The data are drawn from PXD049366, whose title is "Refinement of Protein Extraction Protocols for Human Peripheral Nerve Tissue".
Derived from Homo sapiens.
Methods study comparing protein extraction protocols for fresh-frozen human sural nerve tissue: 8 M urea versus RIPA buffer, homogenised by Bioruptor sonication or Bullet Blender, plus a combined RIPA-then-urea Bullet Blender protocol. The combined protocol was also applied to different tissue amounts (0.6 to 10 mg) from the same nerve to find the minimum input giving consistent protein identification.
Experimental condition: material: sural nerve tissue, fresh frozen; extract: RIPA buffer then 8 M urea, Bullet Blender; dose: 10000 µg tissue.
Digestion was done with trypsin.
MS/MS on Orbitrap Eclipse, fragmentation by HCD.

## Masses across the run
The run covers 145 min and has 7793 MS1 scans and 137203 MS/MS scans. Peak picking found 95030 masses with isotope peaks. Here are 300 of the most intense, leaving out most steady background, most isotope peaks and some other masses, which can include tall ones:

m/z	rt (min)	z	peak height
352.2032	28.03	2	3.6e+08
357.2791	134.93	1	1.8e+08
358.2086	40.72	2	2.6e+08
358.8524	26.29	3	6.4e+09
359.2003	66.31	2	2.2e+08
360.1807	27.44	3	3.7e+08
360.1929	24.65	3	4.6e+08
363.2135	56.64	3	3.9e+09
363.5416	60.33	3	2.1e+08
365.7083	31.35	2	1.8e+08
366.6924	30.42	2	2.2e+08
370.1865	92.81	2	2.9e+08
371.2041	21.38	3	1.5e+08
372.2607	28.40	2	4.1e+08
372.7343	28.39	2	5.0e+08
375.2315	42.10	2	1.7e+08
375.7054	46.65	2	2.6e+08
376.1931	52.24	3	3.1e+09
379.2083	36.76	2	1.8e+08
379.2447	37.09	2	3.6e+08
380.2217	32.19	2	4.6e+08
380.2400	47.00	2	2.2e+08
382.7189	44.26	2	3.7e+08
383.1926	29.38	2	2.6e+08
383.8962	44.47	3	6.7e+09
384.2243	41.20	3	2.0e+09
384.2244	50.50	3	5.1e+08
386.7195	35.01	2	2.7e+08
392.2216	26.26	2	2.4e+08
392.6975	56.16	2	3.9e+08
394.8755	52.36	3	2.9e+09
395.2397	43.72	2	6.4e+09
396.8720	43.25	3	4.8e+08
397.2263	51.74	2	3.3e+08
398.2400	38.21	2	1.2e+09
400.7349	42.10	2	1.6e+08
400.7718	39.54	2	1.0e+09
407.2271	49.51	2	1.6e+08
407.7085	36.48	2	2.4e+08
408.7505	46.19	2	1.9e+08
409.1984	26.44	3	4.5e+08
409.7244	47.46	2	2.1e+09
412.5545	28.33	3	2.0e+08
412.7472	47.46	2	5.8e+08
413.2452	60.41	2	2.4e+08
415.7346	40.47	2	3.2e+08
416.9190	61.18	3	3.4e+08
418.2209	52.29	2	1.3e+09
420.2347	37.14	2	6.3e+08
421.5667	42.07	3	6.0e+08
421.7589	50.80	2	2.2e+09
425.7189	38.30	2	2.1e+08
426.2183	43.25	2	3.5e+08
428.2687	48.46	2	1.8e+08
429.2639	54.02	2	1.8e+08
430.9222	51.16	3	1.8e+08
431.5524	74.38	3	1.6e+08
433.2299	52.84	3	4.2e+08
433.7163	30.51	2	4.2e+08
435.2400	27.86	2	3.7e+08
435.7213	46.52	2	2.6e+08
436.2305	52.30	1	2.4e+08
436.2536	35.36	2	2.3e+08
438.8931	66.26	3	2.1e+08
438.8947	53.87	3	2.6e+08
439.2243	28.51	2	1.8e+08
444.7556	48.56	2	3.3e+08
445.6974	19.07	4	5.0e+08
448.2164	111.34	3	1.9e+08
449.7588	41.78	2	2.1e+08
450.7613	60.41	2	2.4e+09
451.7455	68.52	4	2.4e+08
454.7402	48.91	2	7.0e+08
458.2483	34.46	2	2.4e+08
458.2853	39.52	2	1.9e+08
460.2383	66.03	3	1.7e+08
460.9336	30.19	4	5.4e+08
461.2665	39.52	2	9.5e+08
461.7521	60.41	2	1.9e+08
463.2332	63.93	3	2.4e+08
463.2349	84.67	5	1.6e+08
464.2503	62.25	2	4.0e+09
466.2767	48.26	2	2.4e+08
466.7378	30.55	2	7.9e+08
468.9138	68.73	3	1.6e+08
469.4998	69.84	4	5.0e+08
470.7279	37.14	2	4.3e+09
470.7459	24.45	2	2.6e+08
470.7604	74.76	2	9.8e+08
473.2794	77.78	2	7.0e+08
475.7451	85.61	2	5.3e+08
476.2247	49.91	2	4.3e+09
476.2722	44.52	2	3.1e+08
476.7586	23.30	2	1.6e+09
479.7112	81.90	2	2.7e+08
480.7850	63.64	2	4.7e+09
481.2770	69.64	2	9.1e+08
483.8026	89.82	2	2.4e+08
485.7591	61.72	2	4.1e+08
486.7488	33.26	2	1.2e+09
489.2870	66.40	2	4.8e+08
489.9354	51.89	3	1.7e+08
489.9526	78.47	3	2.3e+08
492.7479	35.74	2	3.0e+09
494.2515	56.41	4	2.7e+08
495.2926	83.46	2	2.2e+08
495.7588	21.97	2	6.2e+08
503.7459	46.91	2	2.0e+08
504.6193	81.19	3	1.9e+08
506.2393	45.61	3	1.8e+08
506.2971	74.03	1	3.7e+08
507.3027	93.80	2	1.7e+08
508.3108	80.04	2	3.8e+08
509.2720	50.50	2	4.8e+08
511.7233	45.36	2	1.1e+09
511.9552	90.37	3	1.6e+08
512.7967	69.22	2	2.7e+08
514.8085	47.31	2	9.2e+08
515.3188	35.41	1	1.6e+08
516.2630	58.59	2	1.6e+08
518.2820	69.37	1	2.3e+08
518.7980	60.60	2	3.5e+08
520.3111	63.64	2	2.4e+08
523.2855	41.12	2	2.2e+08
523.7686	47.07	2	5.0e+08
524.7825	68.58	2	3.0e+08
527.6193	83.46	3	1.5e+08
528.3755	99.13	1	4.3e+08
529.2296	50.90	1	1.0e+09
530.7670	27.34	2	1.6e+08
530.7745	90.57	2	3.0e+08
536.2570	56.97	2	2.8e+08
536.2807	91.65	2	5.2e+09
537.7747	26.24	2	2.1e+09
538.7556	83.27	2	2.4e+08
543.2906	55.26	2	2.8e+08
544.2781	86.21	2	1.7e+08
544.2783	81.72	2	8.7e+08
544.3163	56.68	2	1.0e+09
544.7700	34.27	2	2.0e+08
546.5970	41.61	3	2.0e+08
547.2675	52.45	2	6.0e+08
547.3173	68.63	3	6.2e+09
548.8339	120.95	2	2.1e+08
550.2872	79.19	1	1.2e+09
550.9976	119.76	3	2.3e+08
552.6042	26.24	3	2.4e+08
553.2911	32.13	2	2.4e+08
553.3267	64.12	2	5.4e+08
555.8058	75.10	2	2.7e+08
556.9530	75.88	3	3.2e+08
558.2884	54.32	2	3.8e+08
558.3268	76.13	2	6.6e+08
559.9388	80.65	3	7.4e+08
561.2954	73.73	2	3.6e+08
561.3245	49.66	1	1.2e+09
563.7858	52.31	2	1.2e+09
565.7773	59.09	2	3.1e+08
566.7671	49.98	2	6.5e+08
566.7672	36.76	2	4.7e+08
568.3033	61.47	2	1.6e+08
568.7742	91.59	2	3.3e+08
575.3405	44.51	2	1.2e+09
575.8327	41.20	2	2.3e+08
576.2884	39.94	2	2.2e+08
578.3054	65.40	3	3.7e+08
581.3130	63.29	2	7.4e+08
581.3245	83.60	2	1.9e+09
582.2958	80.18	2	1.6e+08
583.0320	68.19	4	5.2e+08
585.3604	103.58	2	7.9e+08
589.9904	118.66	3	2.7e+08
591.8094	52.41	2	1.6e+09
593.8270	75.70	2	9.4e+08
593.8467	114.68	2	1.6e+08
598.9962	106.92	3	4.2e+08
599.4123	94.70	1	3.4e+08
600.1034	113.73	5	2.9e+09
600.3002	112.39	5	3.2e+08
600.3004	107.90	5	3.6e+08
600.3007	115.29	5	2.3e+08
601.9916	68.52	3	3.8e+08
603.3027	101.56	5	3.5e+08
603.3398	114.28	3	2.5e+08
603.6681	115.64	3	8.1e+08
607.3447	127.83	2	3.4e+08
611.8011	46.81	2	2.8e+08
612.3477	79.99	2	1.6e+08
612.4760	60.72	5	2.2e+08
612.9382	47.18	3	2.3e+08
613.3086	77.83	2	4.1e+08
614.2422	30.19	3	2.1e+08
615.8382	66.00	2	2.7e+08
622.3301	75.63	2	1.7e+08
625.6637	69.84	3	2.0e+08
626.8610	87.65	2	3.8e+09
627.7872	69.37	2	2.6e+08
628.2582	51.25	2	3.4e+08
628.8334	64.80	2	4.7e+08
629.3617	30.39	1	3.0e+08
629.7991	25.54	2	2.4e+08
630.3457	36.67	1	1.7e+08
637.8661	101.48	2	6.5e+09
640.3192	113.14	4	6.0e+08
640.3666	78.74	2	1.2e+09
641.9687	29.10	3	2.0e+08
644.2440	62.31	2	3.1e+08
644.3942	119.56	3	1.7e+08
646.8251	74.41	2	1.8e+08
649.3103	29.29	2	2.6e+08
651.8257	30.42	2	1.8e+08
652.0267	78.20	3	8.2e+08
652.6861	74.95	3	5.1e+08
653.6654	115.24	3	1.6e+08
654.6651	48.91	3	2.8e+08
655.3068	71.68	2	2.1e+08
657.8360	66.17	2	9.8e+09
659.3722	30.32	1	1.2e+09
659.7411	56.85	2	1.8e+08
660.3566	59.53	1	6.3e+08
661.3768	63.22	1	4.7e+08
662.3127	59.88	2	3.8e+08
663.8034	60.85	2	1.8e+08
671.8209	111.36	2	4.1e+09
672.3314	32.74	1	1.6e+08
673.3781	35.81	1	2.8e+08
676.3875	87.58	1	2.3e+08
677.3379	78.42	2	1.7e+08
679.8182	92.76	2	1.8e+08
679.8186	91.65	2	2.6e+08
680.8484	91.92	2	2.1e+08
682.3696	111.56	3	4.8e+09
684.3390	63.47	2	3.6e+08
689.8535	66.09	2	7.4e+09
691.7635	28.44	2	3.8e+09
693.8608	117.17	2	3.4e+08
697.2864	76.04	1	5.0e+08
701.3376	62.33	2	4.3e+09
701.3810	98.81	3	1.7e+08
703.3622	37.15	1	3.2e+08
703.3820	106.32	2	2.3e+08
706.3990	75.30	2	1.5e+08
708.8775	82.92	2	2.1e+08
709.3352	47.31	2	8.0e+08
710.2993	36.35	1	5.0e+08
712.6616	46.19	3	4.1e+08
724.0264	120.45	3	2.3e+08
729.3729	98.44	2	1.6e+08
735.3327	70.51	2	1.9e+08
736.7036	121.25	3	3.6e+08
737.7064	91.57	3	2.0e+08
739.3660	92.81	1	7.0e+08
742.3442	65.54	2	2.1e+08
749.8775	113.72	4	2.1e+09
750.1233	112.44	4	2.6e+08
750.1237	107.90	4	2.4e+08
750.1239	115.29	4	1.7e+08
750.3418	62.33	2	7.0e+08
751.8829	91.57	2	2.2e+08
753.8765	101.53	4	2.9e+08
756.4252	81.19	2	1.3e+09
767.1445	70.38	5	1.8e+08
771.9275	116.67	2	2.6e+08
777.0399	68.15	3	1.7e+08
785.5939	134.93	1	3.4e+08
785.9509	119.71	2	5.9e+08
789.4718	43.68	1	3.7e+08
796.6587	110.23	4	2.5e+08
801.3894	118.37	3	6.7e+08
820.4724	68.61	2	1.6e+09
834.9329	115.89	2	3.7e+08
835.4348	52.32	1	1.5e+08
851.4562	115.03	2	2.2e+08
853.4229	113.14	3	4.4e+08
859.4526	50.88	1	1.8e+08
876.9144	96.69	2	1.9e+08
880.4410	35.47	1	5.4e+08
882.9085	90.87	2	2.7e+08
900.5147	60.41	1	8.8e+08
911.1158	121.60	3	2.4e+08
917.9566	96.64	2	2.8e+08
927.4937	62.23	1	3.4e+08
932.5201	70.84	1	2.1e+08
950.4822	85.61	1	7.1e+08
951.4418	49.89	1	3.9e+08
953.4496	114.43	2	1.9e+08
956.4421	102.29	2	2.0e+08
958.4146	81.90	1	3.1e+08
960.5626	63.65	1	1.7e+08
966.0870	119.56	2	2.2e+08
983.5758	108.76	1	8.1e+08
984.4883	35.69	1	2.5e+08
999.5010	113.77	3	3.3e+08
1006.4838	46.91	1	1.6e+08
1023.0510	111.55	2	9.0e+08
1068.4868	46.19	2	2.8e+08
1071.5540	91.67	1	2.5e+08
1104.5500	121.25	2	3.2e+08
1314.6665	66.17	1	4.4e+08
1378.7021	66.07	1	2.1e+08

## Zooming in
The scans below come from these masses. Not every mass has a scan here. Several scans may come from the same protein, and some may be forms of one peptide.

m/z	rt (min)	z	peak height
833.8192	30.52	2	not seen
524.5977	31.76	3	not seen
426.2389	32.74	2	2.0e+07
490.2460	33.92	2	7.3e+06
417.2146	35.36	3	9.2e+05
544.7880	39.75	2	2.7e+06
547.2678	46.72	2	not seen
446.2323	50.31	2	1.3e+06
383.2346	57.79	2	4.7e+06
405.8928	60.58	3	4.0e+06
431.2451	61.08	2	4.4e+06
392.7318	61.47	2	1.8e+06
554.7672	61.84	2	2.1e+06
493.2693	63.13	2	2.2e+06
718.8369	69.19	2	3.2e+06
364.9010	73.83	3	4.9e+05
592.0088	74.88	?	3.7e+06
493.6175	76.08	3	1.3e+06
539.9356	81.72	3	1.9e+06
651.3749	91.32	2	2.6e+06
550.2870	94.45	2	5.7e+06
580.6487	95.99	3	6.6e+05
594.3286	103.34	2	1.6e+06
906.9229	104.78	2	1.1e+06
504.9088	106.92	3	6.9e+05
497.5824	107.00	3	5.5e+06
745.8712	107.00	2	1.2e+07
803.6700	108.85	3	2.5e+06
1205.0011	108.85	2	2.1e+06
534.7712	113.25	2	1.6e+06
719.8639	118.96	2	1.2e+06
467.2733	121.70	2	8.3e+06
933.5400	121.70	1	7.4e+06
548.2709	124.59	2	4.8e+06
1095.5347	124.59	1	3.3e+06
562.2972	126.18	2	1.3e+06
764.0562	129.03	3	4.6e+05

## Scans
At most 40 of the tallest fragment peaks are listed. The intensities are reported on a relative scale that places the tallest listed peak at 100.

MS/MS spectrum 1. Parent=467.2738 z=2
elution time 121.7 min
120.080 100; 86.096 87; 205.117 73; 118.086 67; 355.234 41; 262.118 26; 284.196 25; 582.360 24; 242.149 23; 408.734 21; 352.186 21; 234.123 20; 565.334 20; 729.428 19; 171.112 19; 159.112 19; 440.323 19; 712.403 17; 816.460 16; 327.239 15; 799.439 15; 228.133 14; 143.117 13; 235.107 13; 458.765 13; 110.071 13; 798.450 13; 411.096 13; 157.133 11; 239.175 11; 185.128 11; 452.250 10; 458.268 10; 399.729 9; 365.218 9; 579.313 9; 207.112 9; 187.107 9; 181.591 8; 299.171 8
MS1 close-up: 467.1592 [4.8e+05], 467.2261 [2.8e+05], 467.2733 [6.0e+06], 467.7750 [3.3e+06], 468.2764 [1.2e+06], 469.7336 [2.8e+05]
Ions assigned: immonium L/I = 86.096; y1 = 118.086; immonium F = 120.080; a2 = 143.117; internal LA-CO = 157.133; b2 = 171.112; internal LA = 185.128; y2-H2O = 187.107; y2 = 205.117; internal FS-CO = 207.112; internal LN = 228.133; internal NF-CO = 234.123; internal FS = 235.107; internal GLA = 242.149; internal NF = 262.118; b3 = 284.196; internal ALN = 299.171; a4 = 327.239; y3 = 352.186; b4 = 355.234; p-H2O++ = 458.268; b6-NH3 = 565.334; y5 = 579.313; b6 = 582.360; b7-NH3 = 712.403; b7 = 729.428; b8-H2O = 798.450; b8-NH3 = 799.439; b8 = 816.460
Peptide: LGLALNFSV (0.99)
Source protein: 14-3-3 protein zeta/delta (YWHAZ, P63104) (or a close relative)

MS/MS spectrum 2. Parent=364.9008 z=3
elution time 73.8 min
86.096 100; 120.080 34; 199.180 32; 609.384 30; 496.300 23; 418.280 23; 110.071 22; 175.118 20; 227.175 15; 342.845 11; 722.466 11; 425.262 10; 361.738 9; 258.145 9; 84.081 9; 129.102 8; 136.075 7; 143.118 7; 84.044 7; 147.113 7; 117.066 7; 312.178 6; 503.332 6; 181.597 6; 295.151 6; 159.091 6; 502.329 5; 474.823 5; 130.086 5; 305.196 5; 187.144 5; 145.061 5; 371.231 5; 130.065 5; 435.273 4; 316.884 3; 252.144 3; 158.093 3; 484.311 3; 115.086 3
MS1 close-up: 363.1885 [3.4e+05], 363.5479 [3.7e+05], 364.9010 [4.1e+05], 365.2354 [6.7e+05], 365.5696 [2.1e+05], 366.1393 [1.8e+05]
Ions assigned: immonium L/I = 86.096; immonium H = 110.071; a2 = 117.066; b2 = 145.061; y1-NH3 = 158.093; y1 = 175.118; internal II-CO = 199.180; internal II = 227.175; b3 = 258.145; y2-NH3 = 295.151; y5++ = 305.196; y2 = 312.178; y8+++ = 316.884; y6++ = 361.738; b4 = 371.231; y7++ = 418.280; y3 = 425.262; internal IAIH = 435.273; y8++ = 474.823; b5 = 484.311; y4 = 496.300; y9++ = 503.332; y5 = 609.384; y6 = 722.466
Peptide: SGIIIIAIHR (0.99)
Source protein: Metalloreductase STEAP4 (STEAP4, Q687X5)

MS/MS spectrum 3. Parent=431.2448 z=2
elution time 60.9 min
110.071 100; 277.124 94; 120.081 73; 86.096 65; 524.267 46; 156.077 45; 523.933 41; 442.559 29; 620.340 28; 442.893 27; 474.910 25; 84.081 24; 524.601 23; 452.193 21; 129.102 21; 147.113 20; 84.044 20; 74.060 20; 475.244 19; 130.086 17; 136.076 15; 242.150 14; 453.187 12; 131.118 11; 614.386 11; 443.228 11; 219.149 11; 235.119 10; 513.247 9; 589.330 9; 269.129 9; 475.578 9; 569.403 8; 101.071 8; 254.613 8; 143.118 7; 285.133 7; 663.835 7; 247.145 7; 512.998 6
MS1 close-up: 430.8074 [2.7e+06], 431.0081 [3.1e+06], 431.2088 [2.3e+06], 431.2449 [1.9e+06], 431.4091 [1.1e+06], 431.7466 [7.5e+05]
Ions assigned: -
Peptide: unassigned

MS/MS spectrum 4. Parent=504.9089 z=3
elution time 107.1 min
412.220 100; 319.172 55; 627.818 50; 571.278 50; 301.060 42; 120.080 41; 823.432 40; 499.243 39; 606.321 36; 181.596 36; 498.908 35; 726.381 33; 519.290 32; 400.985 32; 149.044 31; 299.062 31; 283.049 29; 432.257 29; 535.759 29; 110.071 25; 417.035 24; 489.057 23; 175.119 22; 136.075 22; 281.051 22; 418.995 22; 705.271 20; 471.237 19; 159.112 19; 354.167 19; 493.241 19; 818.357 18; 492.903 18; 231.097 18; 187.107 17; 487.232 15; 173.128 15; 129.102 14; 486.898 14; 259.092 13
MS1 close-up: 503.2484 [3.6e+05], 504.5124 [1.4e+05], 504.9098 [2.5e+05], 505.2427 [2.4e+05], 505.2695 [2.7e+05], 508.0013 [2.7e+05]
Ions assigned: y1 = 175.119; a2 = 231.097; b2 = 259.092; y3 = 319.172; b3-H2O = 354.167; y4 = 432.257; y9++ = 471.237; p-H2O+++ = 498.908; p-H2O+++ 13C = 499.243; y5 = 519.290; y10++ = 535.759; y11++ = 571.278; y6 = 606.321; y12++ = 627.818; b6-H2O = 705.271; b7-H2O = 818.357
Peptide: EELAEELASSLSGR, carrying a sodium ion in place of a proton (+21.982 Da) at an undetermined site (0.90)
Source protein: Myosin-11 (MYH11, P35749)

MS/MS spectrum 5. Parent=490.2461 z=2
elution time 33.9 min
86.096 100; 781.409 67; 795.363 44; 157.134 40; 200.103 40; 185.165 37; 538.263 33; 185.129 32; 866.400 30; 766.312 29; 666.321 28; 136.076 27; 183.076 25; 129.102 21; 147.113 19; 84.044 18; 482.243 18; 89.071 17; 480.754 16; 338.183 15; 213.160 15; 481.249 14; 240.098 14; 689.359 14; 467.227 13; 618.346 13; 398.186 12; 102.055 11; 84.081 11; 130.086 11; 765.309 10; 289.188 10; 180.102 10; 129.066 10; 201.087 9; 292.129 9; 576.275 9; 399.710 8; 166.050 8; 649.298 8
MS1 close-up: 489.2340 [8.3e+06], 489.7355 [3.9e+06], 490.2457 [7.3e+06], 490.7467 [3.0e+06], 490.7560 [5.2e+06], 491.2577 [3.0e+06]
Ions assigned: immonium E-H2O = 84.044; immonium L/I = 86.096; immonium E = 102.055; immonium Y = 136.076; a2 = 157.134; internal AE-H2O = 183.076; b2 = 185.129; internal QA = 200.103; internal AE = 201.087; y2 = 338.183; y6++ = 398.186; b7++ = 399.710; y3 = 467.227; y4 = 538.263; y5-NH3 = 649.298; y5 = 666.321; y6 = 795.363; y7 = 866.400
Peptide: LAEQAERY (0.99)
Source protein: 14-3-3 protein zeta/delta (YWHAZ, P63104) (or a close relative)

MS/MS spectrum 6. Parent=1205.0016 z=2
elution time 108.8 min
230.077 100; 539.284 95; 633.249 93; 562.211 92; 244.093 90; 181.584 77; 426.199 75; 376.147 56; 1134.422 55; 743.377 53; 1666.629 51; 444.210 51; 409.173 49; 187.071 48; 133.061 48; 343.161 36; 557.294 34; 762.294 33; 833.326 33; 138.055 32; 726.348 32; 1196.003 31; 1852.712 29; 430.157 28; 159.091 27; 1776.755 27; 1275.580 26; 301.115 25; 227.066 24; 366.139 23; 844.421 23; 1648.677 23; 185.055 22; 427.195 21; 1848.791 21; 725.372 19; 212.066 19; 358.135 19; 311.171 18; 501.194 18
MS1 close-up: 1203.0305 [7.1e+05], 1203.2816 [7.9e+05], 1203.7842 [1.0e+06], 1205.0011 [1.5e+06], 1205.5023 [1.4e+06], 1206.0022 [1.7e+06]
Ions assigned: y1 = 133.061; immonium W = 159.091; internal GE = 187.071; b2-H2O = 212.066; b2 = 230.077; y2-H2O = 244.093; y3-H2O = 301.115; b3 = 343.161; y4-H2O = 358.135; y4 = 376.147; b4-H2O = 426.199; internal QGDE = 430.157; b4 = 444.210; b5-H2O = 539.284; b5 = 557.294; y6 = 562.211; y7 = 633.249; b6-H2O = 725.372; b6-NH3 = 726.348; b6 = 743.377; y8 = 762.294; y9 = 833.326; b7 = 844.421; y12 = 1134.422; p-H2O++ = 1196.003; b11 = 1275.580; y17 = 1666.629; b16 = 1776.755; y18 = 1852.712
Peptide: DNLTLWTSDTQGDEAEAGEGGEN (0.99)
Source protein: 14-3-3 protein zeta/delta (YWHAZ, P63104)

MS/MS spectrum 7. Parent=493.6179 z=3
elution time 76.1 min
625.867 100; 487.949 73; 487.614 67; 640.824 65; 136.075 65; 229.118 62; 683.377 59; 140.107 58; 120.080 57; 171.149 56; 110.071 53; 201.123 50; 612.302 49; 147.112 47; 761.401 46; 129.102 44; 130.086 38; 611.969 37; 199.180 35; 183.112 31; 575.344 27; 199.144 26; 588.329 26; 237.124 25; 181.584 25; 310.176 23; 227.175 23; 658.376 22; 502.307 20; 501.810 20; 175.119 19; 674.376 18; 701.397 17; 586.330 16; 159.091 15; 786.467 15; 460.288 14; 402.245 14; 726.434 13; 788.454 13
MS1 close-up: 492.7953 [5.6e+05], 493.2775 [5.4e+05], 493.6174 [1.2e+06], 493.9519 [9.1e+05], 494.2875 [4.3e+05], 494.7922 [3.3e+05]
Ions assigned: immonium F = 120.080; y1-H2O = 129.102; y1-NH3 = 130.086; immonium Y = 136.075; y1 = 147.112; a2 = 201.123; b2 = 229.118; y2 = 310.176; p-H2O+++ = 487.614; p-NH3+++ = 487.949; y9++ = 501.810; y9++ 13C = 502.307; y10++ = 575.344; y11++ = 625.867; y12-H2O++ = 674.376; y12++ = 683.377
Peptide: LDTFGRPVIVAYK (0.99)
Source protein: Dolichyl-diphosphooligosaccharide--protein glycosyltransferase subunit 1 (RPN1, P04843)

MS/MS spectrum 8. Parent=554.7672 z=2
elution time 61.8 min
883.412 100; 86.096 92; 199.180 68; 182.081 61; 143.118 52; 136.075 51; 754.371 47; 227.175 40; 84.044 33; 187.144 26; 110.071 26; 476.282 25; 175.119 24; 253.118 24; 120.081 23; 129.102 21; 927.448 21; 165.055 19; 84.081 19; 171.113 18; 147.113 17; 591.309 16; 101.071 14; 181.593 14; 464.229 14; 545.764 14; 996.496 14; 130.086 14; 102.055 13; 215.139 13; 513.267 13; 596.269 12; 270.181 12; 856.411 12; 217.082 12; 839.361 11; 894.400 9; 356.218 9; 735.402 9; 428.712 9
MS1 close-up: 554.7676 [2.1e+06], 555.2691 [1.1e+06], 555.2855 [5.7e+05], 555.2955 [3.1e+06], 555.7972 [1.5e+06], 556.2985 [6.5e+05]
Ions assigned: immonium Q-NH3 = 84.044; immonium L/I = 86.096; immonium Q = 101.071; immonium Y = 136.075; a2 = 143.118; b2 = 171.113; y1 = 182.081; y2 = 253.118; b3 = 270.181; b5 = 513.267; p-H2O++ = 545.764; y5 = 596.269; y7 = 839.361; b8 = 856.411; b9 = 927.448
Peptide: GIVDQSQQAY (0.99)
Source protein: 14-3-3 protein zeta/delta (YWHAZ, P63104)

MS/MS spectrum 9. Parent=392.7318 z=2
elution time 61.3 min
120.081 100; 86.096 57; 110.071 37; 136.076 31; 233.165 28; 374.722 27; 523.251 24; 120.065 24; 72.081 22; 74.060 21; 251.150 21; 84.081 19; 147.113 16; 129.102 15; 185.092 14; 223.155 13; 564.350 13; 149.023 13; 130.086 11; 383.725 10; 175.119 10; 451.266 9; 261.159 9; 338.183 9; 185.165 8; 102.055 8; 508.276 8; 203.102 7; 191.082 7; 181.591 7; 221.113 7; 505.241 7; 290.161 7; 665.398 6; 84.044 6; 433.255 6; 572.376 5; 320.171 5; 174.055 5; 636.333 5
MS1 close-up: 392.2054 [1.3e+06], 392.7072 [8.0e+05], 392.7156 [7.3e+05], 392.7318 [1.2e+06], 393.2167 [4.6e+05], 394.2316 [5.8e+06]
Ions assigned: immonium T = 74.060; immonium L/I = 86.096; y1-H2O = 102.055; immonium H = 110.071; y1 = 120.065; y2-H2O = 203.102; y2 = 221.113; a2 = 223.155; b2 = 251.150; b3-H2O = 320.171; b3 = 338.183; p-H2O++ = 383.725; b4-H2O = 433.255; b4 = 451.266; b5 = 564.350; b6 = 665.398
Peptide: HLSLLTT (0.98)
Source protein: Vitamin D-binding protein (GC, P02774)

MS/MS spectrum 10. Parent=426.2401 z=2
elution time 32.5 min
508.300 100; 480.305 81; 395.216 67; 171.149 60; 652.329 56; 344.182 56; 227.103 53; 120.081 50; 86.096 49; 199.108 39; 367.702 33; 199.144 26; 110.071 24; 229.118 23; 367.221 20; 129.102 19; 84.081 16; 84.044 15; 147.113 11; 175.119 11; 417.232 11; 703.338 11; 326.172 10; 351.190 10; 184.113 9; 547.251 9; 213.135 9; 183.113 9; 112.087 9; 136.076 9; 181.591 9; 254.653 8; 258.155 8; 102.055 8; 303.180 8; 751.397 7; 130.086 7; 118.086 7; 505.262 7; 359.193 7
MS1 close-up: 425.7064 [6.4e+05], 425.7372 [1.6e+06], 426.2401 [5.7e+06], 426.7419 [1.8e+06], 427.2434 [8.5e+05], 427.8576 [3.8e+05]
Ions assigned: immonium E-H2O = 84.044; immonium L/I = 86.096; immonium E = 102.055; immonium H = 110.071; immonium R-NH3 = 112.087; y1 = 118.086; internal PE-CO = 199.108; internal PE = 227.103; y2-H2O = 229.118; b4++ = 254.653; b2 = 258.155; b5++ = 303.180; y3-H2O = 326.172; y3 = 344.182; b6-NH3++ = 359.193; a3 = 367.221; b6++ = 367.702; b3 = 395.216; p-H2O++ = 417.232; a4 = 480.305; b4 = 508.300
Peptide: RTHLPEV (0.90)
Source protein: Vitamin D-binding protein (GC, P02774)

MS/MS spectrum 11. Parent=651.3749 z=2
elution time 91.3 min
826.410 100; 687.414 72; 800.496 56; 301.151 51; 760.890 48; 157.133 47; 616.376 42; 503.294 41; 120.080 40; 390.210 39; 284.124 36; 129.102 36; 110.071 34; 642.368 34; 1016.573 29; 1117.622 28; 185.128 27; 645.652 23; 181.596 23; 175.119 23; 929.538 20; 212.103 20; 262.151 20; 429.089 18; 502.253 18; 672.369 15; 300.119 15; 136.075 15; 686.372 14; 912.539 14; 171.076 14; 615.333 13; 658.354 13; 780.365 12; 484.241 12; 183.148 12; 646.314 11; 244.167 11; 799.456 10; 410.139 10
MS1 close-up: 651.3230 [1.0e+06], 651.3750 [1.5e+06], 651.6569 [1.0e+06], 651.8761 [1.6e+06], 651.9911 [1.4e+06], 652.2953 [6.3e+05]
Ions assigned: a2 = 157.133; y1 = 175.119; b2 = 185.128; y2 = 262.151; y3 = 390.210; b5-H2O = 484.241; b5 = 502.253; y4 = 503.294; b6 = 615.333; y5 = 616.376; p-H2O++ = 642.368; b7 = 686.372; y6 = 687.414; b8 = 799.456; y7 = 800.496; b9 = 912.539; y8 = 929.538; y9 = 1016.573; y10 = 1117.622
Peptide: ALTSEIALLQSR (0.99)
Source protein: Dolichyl-diphosphooligosaccharide--protein glycosyltransferase subunit 1 (RPN1, P04843)

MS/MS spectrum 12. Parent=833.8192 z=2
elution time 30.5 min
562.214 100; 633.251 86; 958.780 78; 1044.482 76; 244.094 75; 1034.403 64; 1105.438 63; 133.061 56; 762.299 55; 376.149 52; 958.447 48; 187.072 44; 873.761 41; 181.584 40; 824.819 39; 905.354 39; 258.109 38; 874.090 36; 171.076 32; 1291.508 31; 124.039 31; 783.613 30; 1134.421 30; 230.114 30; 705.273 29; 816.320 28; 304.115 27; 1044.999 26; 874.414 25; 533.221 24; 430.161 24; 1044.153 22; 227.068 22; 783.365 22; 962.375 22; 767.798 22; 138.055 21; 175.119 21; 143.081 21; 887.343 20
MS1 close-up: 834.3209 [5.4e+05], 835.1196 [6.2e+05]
Compared with scan 6, the neutral mass is about 742.36 Da lighter. The peaks in common include scan 6's y1, y4, y6, y7, y8 and y12. Moved by the same mass: that scan's b11 to 533.221 (b5 here), b16 to 1034.403 (b10 here).
Ions assigned: y1 = 133.061; b2-H2O = 171.076; internal GE = 187.072; internal TQ = 230.114; y2-H2O = 244.094; internal EAG = 258.109; b3 = 304.115; y4 = 376.149; internal QGDE = 430.161; b5 = 533.221; y6 = 562.214; y7 = 633.251; b7 = 705.273; y8 = 762.299; b8-H2O = 816.320; p-H2O++ = 824.819; b9-H2O = 887.343; b9 = 905.354; y10 = 962.375; b10 = 1034.403; b11 = 1105.438; y12 = 1134.421; b13 = 1291.508
Peptide: TSDTQGDEAEAGEGGEN (0.99)
Source protein: 14-3-3 protein zeta/delta (YWHAZ, P63104)

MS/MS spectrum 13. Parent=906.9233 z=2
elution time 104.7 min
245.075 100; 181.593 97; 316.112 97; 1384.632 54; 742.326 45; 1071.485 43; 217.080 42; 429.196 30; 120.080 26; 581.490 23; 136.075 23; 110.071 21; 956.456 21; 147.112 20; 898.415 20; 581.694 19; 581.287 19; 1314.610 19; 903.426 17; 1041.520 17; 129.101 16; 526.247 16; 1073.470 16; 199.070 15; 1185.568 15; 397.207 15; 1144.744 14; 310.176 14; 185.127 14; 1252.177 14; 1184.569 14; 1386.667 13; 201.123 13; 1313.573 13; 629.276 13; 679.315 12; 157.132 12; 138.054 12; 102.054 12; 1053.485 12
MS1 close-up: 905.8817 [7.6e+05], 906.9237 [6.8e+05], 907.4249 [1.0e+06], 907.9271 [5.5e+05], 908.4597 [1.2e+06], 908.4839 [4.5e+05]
Ions assigned: immonium E = 102.054; y1-H2O = 129.101; immonium Y = 136.075; y1 = 147.112; internal AI-CO = 157.132; internal AI = 185.127; internal LS = 201.123; a2 = 217.080; b2 = 245.075; y2 = 310.176; b3 = 316.112; y3 = 397.207; b4 = 429.196; y4 = 526.247; b6 = 629.276; y6 = 742.326; p-NH3++ = 898.415; y8 = 956.456; y9-H2O = 1053.485; y9 = 1071.485; y10 = 1184.569; y10 13C = 1185.568; y12 = 1384.632
Peptide: DEAIAELDTLSEESYK (0.99)
Source protein: 14-3-3 protein zeta/delta (YWHAZ, P63104)

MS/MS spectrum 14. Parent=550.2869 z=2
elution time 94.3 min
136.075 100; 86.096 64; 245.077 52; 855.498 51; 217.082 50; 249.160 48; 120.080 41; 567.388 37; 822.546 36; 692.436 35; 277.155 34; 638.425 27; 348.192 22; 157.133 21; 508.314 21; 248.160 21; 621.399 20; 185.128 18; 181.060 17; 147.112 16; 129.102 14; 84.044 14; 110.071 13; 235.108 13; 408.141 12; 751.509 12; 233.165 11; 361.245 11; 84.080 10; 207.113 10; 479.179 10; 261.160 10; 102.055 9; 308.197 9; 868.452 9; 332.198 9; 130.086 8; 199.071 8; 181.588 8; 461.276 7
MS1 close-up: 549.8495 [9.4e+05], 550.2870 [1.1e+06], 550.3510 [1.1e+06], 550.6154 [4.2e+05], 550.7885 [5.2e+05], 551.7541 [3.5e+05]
Ions assigned: immonium E-H2O = 84.044; immonium K-NH3 = 84.080; immonium L/I = 86.096; immonium E = 102.055; immonium F = 120.080; y1-H2O = 129.102; y1-NH3 = 130.086; immonium Y = 136.075; y1 = 147.112; internal AI-CO = 157.133; internal AI = 185.128; internal YA-CO = 207.113; a2 = 217.082; internal IF-CO = 233.165; internal YA = 235.108; b2 = 245.077; y2 = 248.160; internal IF = 261.160; internal AIF = 332.198; internal YAI = 348.192; y3 = 361.245; b3 = 408.141; b4 = 479.179; y4 = 508.314; y5 = 621.399; y6 = 692.436; y7 = 855.498
Peptide: DEYAIFLTK (0.99)
Source protein: Protein AMBP (AMBP, P02760)

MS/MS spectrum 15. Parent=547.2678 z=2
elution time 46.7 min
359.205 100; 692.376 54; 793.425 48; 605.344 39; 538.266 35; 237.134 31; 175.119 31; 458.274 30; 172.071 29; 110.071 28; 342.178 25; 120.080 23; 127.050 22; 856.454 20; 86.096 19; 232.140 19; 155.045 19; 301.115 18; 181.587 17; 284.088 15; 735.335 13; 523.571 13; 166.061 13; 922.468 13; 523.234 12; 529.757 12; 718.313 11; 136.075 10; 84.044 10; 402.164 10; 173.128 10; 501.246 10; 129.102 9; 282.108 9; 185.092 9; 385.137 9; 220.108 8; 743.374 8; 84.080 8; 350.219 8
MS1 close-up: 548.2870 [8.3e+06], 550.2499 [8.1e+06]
Ions assigned: immonium E-H2O = 84.044; immonium F = 120.080; b2-NH3 = 155.045; b2 = 172.071; y1 = 175.119; internal PS = 185.092; b3-NH3 = 284.088; b3 = 301.115; y3-NH3 = 342.178; y3 = 359.205; b4-NH3 = 385.137; b4 = 402.164; y4 = 458.274; p-H2O++ = 538.266; y5 = 605.344; y6 = 692.376; b7-NH3 = 718.313; b7 = 735.335; y7 = 793.425; y8 = 922.468
Peptide: GNETSFVPSR (0.99)
Source protein: Myosin-11 (MYH11, P35749)
Apparently also in the isolation window: VHIEIGPDGR [z=2] - y2 = 232.140; b2 = 237.134; b3 = 350.219; y5 = 501.246; y7 = 743.374; y8 = 856.454

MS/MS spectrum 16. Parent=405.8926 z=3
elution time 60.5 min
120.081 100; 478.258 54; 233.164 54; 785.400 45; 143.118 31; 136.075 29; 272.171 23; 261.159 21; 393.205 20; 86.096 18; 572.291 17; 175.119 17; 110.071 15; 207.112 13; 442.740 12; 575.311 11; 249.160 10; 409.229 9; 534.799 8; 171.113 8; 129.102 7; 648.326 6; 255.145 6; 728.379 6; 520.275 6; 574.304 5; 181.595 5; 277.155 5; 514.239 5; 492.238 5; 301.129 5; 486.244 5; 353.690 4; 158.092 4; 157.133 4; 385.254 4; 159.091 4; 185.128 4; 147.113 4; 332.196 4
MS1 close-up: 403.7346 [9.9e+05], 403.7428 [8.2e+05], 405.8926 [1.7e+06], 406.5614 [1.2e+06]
Ions assigned: immonium L/I = 86.096; immonium H = 110.071; immonium F = 120.081; immonium Y = 136.075; internal AV-CO = 143.118; internal LA-CO = 157.133; y1-NH3 = 158.092; internal AV = 171.113; y1 = 175.119; internal LA = 185.128; a2 = 233.164; y2-NH3 = 255.145; b2 = 261.159; y2 = 272.171; internal YH = 301.129; b3 = 332.196; y7++ = 393.205; y3 = 409.229; y8++ = 442.740; y9++ = 478.258; y10++ = 534.799; y4 = 572.291; y6 = 728.379; y7 = 785.400
Peptide: FLAVGGVYHPR (0.99)
Source protein: Glutathione S-transferase 3, mitochondrial (MGST3, O14880)

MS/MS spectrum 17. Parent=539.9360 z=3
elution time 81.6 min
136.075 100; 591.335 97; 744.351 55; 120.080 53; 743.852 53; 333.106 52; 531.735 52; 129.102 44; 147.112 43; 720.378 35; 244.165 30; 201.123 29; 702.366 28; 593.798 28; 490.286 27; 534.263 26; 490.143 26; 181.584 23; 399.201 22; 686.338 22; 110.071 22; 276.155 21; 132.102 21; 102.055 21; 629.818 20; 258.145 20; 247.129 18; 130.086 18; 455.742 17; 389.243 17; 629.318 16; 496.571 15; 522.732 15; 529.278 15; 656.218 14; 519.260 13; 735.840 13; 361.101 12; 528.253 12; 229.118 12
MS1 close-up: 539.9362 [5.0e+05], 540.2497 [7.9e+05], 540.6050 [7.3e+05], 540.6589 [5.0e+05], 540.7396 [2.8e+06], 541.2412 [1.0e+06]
Ions assigned: immonium E = 102.055; immonium H = 110.071; immonium F = 120.080; y1 = 132.102; immonium Y = 136.075; y2-H2O = 229.118; y2 = 247.129; b7++ = 399.201; b8++ = 455.742; b9++ = 529.278; p-NH3+++ = 534.263; b10++ = 593.798; b11++ = 629.318; b11++ 13C = 629.818; b12++ = 686.338; b13++ = 743.852; b13++ 13C = 744.351
Peptide: YGVKPHDIFEANDL (0.99)
Source protein: Calponin-1 (CNN1, P51911)

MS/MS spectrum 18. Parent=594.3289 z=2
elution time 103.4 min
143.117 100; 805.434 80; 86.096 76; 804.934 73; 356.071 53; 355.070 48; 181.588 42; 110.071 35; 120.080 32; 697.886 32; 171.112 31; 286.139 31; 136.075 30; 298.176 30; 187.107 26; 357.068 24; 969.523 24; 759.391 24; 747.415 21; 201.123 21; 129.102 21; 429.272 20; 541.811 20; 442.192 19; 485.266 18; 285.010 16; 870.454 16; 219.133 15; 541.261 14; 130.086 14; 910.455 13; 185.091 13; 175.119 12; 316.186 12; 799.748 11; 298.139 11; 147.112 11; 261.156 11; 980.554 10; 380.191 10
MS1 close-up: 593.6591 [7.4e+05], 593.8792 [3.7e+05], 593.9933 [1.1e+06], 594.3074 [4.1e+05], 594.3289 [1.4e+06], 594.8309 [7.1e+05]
Ions assigned: immonium L/I = 86.096; b2-H2O = 185.091; y2-H2O = 201.123; y2 = 219.133; b3-H2O = 298.176; b3 = 316.186; b4 = 429.272; internal PSGAE = 442.192; internal PSGAEV = 541.261; y8 = 759.391; b9 = 870.454; b10 = 969.523
Peptide: TTLLPSGAEVLS (0.85); or something unlisted (0.15)
Source protein: Metalloreductase STEAP4 (STEAP4, Q687X5)

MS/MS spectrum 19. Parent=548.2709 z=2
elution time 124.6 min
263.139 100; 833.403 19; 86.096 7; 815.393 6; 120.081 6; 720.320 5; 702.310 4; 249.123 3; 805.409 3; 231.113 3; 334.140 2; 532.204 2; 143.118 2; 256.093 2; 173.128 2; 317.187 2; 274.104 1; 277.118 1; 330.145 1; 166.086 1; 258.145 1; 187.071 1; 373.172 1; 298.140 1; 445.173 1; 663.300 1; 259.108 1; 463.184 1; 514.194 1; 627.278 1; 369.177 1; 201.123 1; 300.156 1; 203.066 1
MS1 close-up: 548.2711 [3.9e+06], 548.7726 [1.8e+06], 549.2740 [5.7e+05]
Ions assigned: immonium L/I = 86.096; immonium F = 120.081; y1 = 166.086; internal SL-CO = 173.128; internal AD = 187.071; internal SL = 201.123; internal DS = 203.066; a2 = 249.123; internal ADS-H2O = 256.093; internal SLG = 258.145; b2-H2O = 259.108; y2 = 263.139; internal ADS = 274.104; b2 = 277.118; b3-H2O = 330.145; internal FAD = 334.140; internal DSLG = 373.172; b4-H2O = 445.173; b4 = 463.184; b5-H2O = 532.204; b6 = 663.300; b7-H2O = 702.310; b7 = 720.320; a8 = 805.409; b8-H2O = 815.393; b8 = 833.403
Peptide: EFADSLGIPF (0.99)
Source protein: Ras-related protein Rab-1B (RAB1B, Q9H0U4) (or a close relative)

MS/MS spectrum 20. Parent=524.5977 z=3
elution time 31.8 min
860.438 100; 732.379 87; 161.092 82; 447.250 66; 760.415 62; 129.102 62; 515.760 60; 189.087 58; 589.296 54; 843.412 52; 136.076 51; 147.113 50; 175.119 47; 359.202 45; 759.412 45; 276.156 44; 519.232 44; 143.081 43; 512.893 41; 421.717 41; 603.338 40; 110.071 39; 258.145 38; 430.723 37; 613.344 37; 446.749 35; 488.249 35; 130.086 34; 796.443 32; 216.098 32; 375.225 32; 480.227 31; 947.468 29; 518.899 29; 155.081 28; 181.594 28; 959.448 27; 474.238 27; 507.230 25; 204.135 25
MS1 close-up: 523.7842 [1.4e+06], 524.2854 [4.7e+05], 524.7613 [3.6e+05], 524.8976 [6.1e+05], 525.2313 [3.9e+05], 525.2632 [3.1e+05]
Ions assigned: y1 = 175.119; y9++ = 480.227; b6 = 613.344; y9 = 959.448
Peptide: RAVASQPDSVDAAER (0.60); or something unlisted (0.40)
Source protein: 4'-phosphopantetheine phosphatase (PANK4, Q9NVE7), if the peptide is right

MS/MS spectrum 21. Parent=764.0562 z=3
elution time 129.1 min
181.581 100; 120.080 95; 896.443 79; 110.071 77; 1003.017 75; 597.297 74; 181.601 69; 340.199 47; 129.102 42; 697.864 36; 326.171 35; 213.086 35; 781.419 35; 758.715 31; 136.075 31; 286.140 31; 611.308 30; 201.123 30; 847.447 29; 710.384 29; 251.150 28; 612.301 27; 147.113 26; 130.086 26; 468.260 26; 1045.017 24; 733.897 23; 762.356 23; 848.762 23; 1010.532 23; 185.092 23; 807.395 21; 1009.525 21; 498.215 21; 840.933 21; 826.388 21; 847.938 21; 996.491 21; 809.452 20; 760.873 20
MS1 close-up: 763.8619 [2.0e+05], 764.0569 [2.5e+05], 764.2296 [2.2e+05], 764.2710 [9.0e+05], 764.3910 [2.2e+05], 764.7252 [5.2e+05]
Ions assigned: immonium H = 110.071; b3 = 286.140; internal DIP = 326.171; y3 = 340.199; y4 = 468.260; b5 = 498.215; y5 = 597.297; b6 = 611.308; internal PDLSQA = 612.301; y6 = 710.384; y7 = 781.419; b8 = 826.388; y8 = 896.443; y19++ = 1003.017; y9 = 1009.525; y9 13C = 1010.532
Peptide: GDIPDLSQAPSSLLDALEQHLA (0.99)
Source protein: Phosphatidylinositol-binding clathrin assembly protein (PICALM, Q13492)

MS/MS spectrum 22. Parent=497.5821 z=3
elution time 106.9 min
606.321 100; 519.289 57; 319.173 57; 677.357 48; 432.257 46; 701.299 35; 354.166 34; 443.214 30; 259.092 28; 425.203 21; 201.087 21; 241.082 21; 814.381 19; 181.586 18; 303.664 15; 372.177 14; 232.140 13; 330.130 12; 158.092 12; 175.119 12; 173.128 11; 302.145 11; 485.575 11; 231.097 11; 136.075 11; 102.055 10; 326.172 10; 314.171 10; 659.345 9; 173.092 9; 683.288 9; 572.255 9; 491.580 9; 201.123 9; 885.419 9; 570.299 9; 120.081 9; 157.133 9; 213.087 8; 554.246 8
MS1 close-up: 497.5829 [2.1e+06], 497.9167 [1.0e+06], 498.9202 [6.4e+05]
Compared with scan 4, the neutral mass is about 21.98 Da lighter. The peaks in common include scan 4's b2, y1, y3, y4, y5 and y6.
Ions assigned: a1 = 102.055; y1-NH3 = 158.092; internal AE-CO = 173.092; internal SL-CO = 173.128; y1 = 175.119; internal AE = 201.087; internal SL = 201.123; a2 = 231.097; y2 = 232.140; b2-H2O = 241.082; b2 = 259.092; y3-NH3 = 302.145; y6++ = 303.664; internal ELA = 314.171; y3 = 319.173; internal AEE = 330.130; b3-H2O = 354.166; b3 = 372.177; b4-H2O = 425.203; y4 = 432.257; b4 = 443.214; p-H2O+++ = 491.580; y5 = 519.289; b5-H2O = 554.246; b5 = 572.255; y6 = 606.321; y7-H2O = 659.345; y7 = 677.357; b6-H2O = 683.288; b6 = 701.299; b7 = 814.381; b8 = 885.419
Peptide: EELAEELASSLSGR (0.99)
Source protein: Myosin-11 (MYH11, P35749)

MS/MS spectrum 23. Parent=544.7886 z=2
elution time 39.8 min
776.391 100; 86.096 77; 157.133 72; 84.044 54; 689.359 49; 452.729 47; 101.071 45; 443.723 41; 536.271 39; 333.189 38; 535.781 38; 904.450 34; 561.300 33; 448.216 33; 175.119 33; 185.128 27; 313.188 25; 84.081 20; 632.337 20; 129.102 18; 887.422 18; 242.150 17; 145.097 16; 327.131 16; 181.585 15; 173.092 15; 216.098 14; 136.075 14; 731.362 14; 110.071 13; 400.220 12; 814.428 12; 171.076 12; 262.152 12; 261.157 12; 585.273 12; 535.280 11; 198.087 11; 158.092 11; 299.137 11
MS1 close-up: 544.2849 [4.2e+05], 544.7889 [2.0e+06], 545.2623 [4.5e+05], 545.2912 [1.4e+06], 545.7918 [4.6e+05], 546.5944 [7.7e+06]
Ions assigned: immonium Q-NH3 = 84.044; immonium L/I = 86.096; immonium Q = 101.071; a2 = 157.133; y1-NH3 = 158.092; y1 = 175.119; b2 = 185.128; internal QS-H2O = 198.087; internal QS = 216.098; internal LQ = 242.150; y2 = 262.152; b3 = 313.188; y3 = 333.189; b4 = 400.220; y9-H2O++ = 443.723; y4 = 448.216; y9++ = 452.729; p-H2O++ = 535.781; p-NH3++ = 536.271; y5 = 561.300; y6 = 632.337; y7 = 689.359; y8 = 776.391; y9-NH3 = 887.422; y9 = 904.450
Peptide: ALQSGALDASR (0.99)
Source protein: Metalloreductase STEAP4 (STEAP4, Q687X5)

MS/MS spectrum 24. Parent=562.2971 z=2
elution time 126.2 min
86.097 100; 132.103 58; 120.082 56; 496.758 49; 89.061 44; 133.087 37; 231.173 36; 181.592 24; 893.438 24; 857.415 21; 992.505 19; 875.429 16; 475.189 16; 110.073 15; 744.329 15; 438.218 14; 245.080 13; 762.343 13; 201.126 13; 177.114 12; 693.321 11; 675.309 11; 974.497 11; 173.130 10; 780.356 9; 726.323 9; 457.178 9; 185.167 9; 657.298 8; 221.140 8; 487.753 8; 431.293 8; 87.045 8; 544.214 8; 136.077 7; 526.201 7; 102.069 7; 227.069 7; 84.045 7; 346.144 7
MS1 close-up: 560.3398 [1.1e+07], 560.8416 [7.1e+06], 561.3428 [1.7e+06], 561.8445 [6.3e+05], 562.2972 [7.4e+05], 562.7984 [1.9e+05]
Ions assigned: immonium E-H2O = 84.045; immonium L/I = 86.097; immonium F = 120.082; y1 = 132.103; internal SL-CO = 173.130; internal SL = 201.126; b2-H2O = 227.069; y2 = 231.173; b2 = 245.080; y4 = 431.293; b4-H2O = 475.189; b6-H2O = 675.309; b6 = 693.321; b7-H2O = 762.343; b7 = 780.356; b8-H2O = 875.429; b8 = 893.438; b9-H2O = 974.497; b9 = 992.505
Peptide: EDFTSLSLVL (0.99)
Source protein: Vitamin D-binding protein (GC, P02774)

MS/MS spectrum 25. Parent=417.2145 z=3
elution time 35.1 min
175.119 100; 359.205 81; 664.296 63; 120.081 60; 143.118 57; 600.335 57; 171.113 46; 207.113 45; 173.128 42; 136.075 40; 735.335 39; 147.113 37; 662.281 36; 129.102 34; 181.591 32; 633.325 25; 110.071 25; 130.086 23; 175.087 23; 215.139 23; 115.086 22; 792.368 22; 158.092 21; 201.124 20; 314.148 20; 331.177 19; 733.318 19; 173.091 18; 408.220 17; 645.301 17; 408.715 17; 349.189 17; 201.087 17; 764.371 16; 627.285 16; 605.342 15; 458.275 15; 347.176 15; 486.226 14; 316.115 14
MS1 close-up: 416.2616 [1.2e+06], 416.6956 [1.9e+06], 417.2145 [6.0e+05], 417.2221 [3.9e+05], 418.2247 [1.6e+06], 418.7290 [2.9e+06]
Compared with scan 15, this peptide measures about 156.10 Da heavier. Recurring here: scan 15's y1, y3, y4 and y5.
Ions assigned: immonium F = 120.081; y1-NH3 = 158.092; y1 = 175.119; b6-H2O++ = 314.148; y3 = 359.205; y4 = 458.275; y5 = 605.342; b6-H2O = 627.285; b6 = 645.301; a7 = 764.371; b7 = 792.368
Peptide: RGNETSFVPSR (0.90)
Source protein: Myosin-11 (MYH11, P35749)

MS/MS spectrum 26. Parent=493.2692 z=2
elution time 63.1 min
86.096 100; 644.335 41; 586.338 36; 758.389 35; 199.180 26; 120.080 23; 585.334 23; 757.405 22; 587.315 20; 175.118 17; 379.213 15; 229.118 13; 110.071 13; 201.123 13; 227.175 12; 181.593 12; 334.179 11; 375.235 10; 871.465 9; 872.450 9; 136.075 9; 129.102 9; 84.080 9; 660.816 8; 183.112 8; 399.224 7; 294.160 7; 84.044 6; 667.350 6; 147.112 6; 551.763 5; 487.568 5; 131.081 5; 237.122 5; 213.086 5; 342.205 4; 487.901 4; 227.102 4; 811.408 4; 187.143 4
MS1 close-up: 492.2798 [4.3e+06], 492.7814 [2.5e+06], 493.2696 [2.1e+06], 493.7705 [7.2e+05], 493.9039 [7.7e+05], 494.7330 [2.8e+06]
Ions assigned: immonium L/I = 86.096; y1 = 175.118; a2 = 201.123; internal PD = 213.086; b2 = 229.118; y4-NH3++ = 237.122; y5++ = 294.160; b3 = 342.205; y3 = 375.235; y7++ = 379.213; b4 = 399.224; y5 = 587.315; y6 = 644.335; b8 = 811.408; y8 = 872.450
Peptide: LDIGPDVTR (0.99)
Source protein: Matrilin-2 (MATN2, O00339)

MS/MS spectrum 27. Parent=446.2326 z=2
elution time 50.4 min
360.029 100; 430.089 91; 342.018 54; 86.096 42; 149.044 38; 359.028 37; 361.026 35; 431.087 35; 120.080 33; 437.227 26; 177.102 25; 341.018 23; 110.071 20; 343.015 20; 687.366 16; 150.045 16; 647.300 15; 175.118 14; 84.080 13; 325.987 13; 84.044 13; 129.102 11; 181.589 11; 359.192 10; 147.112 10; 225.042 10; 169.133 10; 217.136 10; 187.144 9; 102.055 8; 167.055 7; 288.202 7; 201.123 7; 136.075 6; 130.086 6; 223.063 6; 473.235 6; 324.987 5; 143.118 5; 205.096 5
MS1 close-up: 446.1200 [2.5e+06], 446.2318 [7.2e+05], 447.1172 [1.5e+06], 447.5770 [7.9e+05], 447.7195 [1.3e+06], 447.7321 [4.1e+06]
Ions assigned: immonium K-NH3 = 84.080; immonium L/I = 86.096; immonium F = 120.080; y1-H2O = 129.102; y1-NH3 = 130.086; y1 = 147.112; a2 = 177.102; b2 = 205.096; y3 = 359.192; p-H2O++ = 437.227; y4 = 473.235; y6 = 687.366
Peptide: GFTLNPDK (0.98)
Source protein: Matrilin-2 (MATN2, O00339)

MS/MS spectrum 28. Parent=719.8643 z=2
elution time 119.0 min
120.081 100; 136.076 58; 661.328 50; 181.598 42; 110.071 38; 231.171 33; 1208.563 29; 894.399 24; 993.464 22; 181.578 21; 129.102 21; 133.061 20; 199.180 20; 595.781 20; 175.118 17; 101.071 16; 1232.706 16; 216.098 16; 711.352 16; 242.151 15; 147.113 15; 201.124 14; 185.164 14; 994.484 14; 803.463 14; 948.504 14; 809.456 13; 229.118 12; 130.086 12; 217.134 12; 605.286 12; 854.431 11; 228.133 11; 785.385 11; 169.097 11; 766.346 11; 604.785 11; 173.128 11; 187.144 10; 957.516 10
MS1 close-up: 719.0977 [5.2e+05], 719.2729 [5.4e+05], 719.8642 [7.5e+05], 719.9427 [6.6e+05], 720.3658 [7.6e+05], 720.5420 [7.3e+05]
Ions assigned: immonium Q = 101.071; immonium F = 120.081; a2 = 217.134; y2 = 231.171; p-NH3++ = 711.352; b7 = 766.346; b8 = 894.399; b9 = 993.464; b11 = 1208.563
Peptide: FPSGTFEQVSQLV (0.80); or something unlisted (0.20)
Source protein: Vitamin D-binding protein (GC, P02774), if the peptide is right

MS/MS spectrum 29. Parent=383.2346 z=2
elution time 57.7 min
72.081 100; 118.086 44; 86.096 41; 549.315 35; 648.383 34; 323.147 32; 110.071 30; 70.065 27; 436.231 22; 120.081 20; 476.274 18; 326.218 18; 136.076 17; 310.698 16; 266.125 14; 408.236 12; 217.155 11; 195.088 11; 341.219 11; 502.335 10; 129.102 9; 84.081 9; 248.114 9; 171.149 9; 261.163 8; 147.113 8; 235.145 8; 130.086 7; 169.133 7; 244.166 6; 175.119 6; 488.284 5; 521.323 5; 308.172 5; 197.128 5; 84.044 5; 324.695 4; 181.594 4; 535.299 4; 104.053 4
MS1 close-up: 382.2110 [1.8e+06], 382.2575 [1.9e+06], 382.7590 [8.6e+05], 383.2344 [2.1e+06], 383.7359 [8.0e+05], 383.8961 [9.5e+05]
Ions assigned: immonium V = 72.081; immonium L/I = 86.096; immonium H = 110.071; y1 = 118.086; internal HG = 195.088; y2 = 217.155; b3-H2O = 248.114; b3 = 266.125; internal HGI = 308.172; b4 = 323.147; b7++ = 324.695; a5 = 408.236; b5 = 436.231; a6 = 521.323; b6 = 549.315; b7 = 648.383
Peptide: GAHGIIVV (0.95)
Source protein: Ras-related protein Rab-1B (RAB1B, Q9H0U4) (or a close relative)

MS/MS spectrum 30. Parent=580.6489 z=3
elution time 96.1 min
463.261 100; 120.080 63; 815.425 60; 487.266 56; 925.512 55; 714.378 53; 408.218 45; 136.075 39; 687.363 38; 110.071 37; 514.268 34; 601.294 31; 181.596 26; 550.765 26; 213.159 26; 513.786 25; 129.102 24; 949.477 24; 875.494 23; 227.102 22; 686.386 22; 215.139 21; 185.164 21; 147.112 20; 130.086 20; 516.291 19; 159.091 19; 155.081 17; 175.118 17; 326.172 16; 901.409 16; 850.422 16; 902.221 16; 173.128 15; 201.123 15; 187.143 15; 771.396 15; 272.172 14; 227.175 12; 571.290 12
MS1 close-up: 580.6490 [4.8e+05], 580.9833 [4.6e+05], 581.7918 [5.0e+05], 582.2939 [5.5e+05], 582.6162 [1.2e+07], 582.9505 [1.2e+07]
Ions assigned: y1-H2O = 129.102; y1-NH3 = 130.086; y1 = 147.112; internal PG = 155.081; immonium W = 159.091; internal SI-CO = 173.128; internal VL-CO = 185.164; internal IT-CO = 187.143; internal SI = 201.123; internal VL = 213.159; internal IT = 215.139; internal PE = 227.102; internal PEV = 326.172; b7++ = 408.218; y8++ = 463.261; y4 = 487.266; y9++ = 513.786; b4 = 514.268; b5 = 601.294; a6 = 686.386; b6 = 714.378; b7 = 815.425; y8 = 925.512
Peptide: RELDSITPEVLPGWK (0.90)
Source protein: MICOS complex subunit MIC60 (IMMT, Q16891)

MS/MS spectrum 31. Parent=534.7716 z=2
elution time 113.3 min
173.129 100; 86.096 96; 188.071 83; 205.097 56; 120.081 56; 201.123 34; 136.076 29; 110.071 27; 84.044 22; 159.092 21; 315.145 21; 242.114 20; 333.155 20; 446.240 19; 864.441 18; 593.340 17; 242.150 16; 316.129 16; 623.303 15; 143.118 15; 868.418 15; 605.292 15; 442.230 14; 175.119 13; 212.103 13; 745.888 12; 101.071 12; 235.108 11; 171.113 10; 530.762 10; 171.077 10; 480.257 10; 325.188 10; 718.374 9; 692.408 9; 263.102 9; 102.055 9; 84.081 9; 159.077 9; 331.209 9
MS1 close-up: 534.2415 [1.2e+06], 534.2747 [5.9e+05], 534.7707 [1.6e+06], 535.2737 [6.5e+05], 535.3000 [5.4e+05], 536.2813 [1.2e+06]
Ions assigned: immonium Q-NH3 = 84.044; immonium L/I = 86.096; immonium Q = 101.071; immonium Y = 136.076; immonium W = 159.092; a2 = 173.129; b2 = 201.123; y1 = 205.097; internal AY = 235.108; internal LQ = 242.150; y2-H2O = 315.145; y2-NH3 = 316.129; y2 = 333.155; b5-H2O = 442.230; y3 = 446.240; b6-H2O = 605.292; b6 = 623.303; b7-H2O = 718.374; b8 = 864.441; y7 = 868.418
Peptide: SISTAYLQW (0.98)
Source protein: Immunoglobulin heavy variable 5-51 (IGHV5-51, A0A0C4DH38) (or a close relative)

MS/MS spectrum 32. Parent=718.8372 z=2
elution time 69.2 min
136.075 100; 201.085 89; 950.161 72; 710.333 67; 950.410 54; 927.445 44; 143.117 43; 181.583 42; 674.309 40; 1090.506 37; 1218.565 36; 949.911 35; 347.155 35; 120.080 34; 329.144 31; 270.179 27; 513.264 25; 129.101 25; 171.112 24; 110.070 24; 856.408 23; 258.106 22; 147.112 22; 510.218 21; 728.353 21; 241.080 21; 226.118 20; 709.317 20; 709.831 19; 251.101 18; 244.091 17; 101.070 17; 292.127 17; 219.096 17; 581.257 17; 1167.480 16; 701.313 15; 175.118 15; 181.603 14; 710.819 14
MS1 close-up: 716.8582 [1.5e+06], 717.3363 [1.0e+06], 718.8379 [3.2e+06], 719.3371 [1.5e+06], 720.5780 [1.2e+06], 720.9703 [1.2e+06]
Relative to scan 8, the neutral mass is about 328.14 Da heavier. The peaks in common include that scan's b2, b3, b5, b8 and b9. Moved by the same mass: scan 8's y1 to 510.218 (y4 here), y2 to 581.257 (y5 here), y7 to 1167.480 (y10 here).
Ions assigned: immonium Q = 101.070; immonium Y = 136.075; a2 = 143.117; b2 = 171.112; y2-H2O = 201.085; y2 = 219.096; internal DQ = 244.091; internal QE = 258.106; b3 = 270.179; internal YQ = 292.127; y3-H2O = 329.144; y3 = 347.155; y4 = 510.218; b5 = 513.264; y5 = 581.257; y6 = 709.317; p-H2O++ = 709.831; b7-H2O = 710.333; b7 = 728.353; b8 = 856.408; b9 = 927.445; b10 = 1090.506; y10 = 1167.480; b11 = 1218.565
Peptide: GIVDQSQQAYQEA (0.99)
Source protein: 14-3-3 protein zeta/delta (YWHAZ, P63104)

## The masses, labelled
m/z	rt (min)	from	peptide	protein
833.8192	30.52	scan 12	TSDTQGDEAEAGEGGEN	YWHAZ
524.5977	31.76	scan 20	RAVASQPDSVDAAER (uncertain)	PANK4, if the peptide is right
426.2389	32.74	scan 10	RTHLPEV	GC
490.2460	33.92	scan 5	LAEQAERY	YWHAZ (or a close relative)
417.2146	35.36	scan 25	RGNETSFVPSR	MYH11
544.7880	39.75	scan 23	ALQSGALDASR	STEAP4
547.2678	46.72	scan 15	GNETSFVPSR	MYH11
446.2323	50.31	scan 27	GFTLNPDK	MATN2
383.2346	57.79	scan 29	GAHGIIVV	RAB1B (or a close relative)
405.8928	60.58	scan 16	FLAVGGVYHPR	MGST3
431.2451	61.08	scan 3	unassigned	-
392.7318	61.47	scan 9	HLSLLTT	GC
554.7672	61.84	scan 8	GIVDQSQQAY	YWHAZ
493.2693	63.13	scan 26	LDIGPDVTR	MATN2
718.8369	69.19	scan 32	GIVDQSQQAYQEA	YWHAZ
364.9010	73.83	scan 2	SGIIIIAIHR	STEAP4
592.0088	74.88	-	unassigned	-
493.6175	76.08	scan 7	LDTFGRPVIVAYK	RPN1
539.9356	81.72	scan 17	YGVKPHDIFEANDL	CNN1
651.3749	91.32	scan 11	ALTSEIALLQSR	RPN1
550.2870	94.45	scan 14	DEYAIFLTK	AMBP
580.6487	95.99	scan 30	RELDSITPEVLPGWK	IMMT
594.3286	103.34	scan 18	TTLLPSGAEVLS	STEAP4
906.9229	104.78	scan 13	DEAIAELDTLSEESYK	YWHAZ
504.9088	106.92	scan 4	EELAEELASSLSGR + a sodium ion in place of a proton (+21.982 Da) (site open)	MYH11
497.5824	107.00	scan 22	EELAEELASSLSGR	MYH11
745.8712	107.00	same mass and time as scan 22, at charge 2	EELAEELASSLSGR	MYH11
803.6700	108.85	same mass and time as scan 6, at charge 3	DNLTLWTSDTQGDEAEAGEGGEN	YWHAZ
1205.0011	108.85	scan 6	DNLTLWTSDTQGDEAEAGEGGEN	YWHAZ
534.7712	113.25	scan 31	SISTAYLQW	IGHV5-51 (or a close relative)
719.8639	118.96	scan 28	FPSGTFEQVSQLV (uncertain)	GC, if the peptide is right
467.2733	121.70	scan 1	LGLALNFSV	YWHAZ (or a close relative)
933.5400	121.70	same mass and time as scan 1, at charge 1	LGLALNFSV	YWHAZ (or a close relative)
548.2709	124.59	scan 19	EFADSLGIPF	RAB1B (or a close relative)
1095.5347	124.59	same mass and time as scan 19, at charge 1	EFADSLGIPF	RAB1B (or a close relative)
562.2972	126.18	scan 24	EDFTSLSLVL	GC
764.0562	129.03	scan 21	GDIPDLSQAPSSLLDALEQHLA	PICALM

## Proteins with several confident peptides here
- Scans 1, 5, 6, 8, 12, 13 and 32: 7 peptides of 14-3-3 protein zeta/delta (YWHAZ, P63104). These scans cover residues 12-19, 140-152, 168-176, 197-212 and 223-245 of its 245 residues. 2 of the peptides could also come from a close relative.
- Scans 2, 18 and 23: 3 peptides of Metalloreductase STEAP4 (STEAP4, Q687X5). These scans cover residues 55-66, 74-83 and 141-151 of its 459 residues.
- Scans 4, 15, 22 and 25: 3 peptides of Myosin-11 (MYH11, P35749). These scans cover residues 1711-1724 and 1930-1940 of its 1972 residues.
- Scans 7 and 11: 2 peptides of Dolichyl-diphosphooligosaccharide--protein glycosyltransferase subunit 1 (RPN1, P04843). These scans cover residues 401-413 and 525-536 of its 607 residues.
- Scans 9, 10 and 24: 3 peptides of Vitamin D-binding protein (GC, P02774). These scans cover residues 38-47, 208-214 and 353-359 of its 474 residues. Scan 28 may belong here too.
- Scans 19 and 29: 2 peptides of Ras-related protein Rab-1B (RAB1B, Q9H0U4). These scans cover residues 80-87 and 138-147 of its 201 residues. Each could also come from a close relative.
- Scans 26 and 27: 2 peptides of Matrilin-2 (MATN2, O00339). These scans cover residues 87-95 and 390-397 of its 956 residues.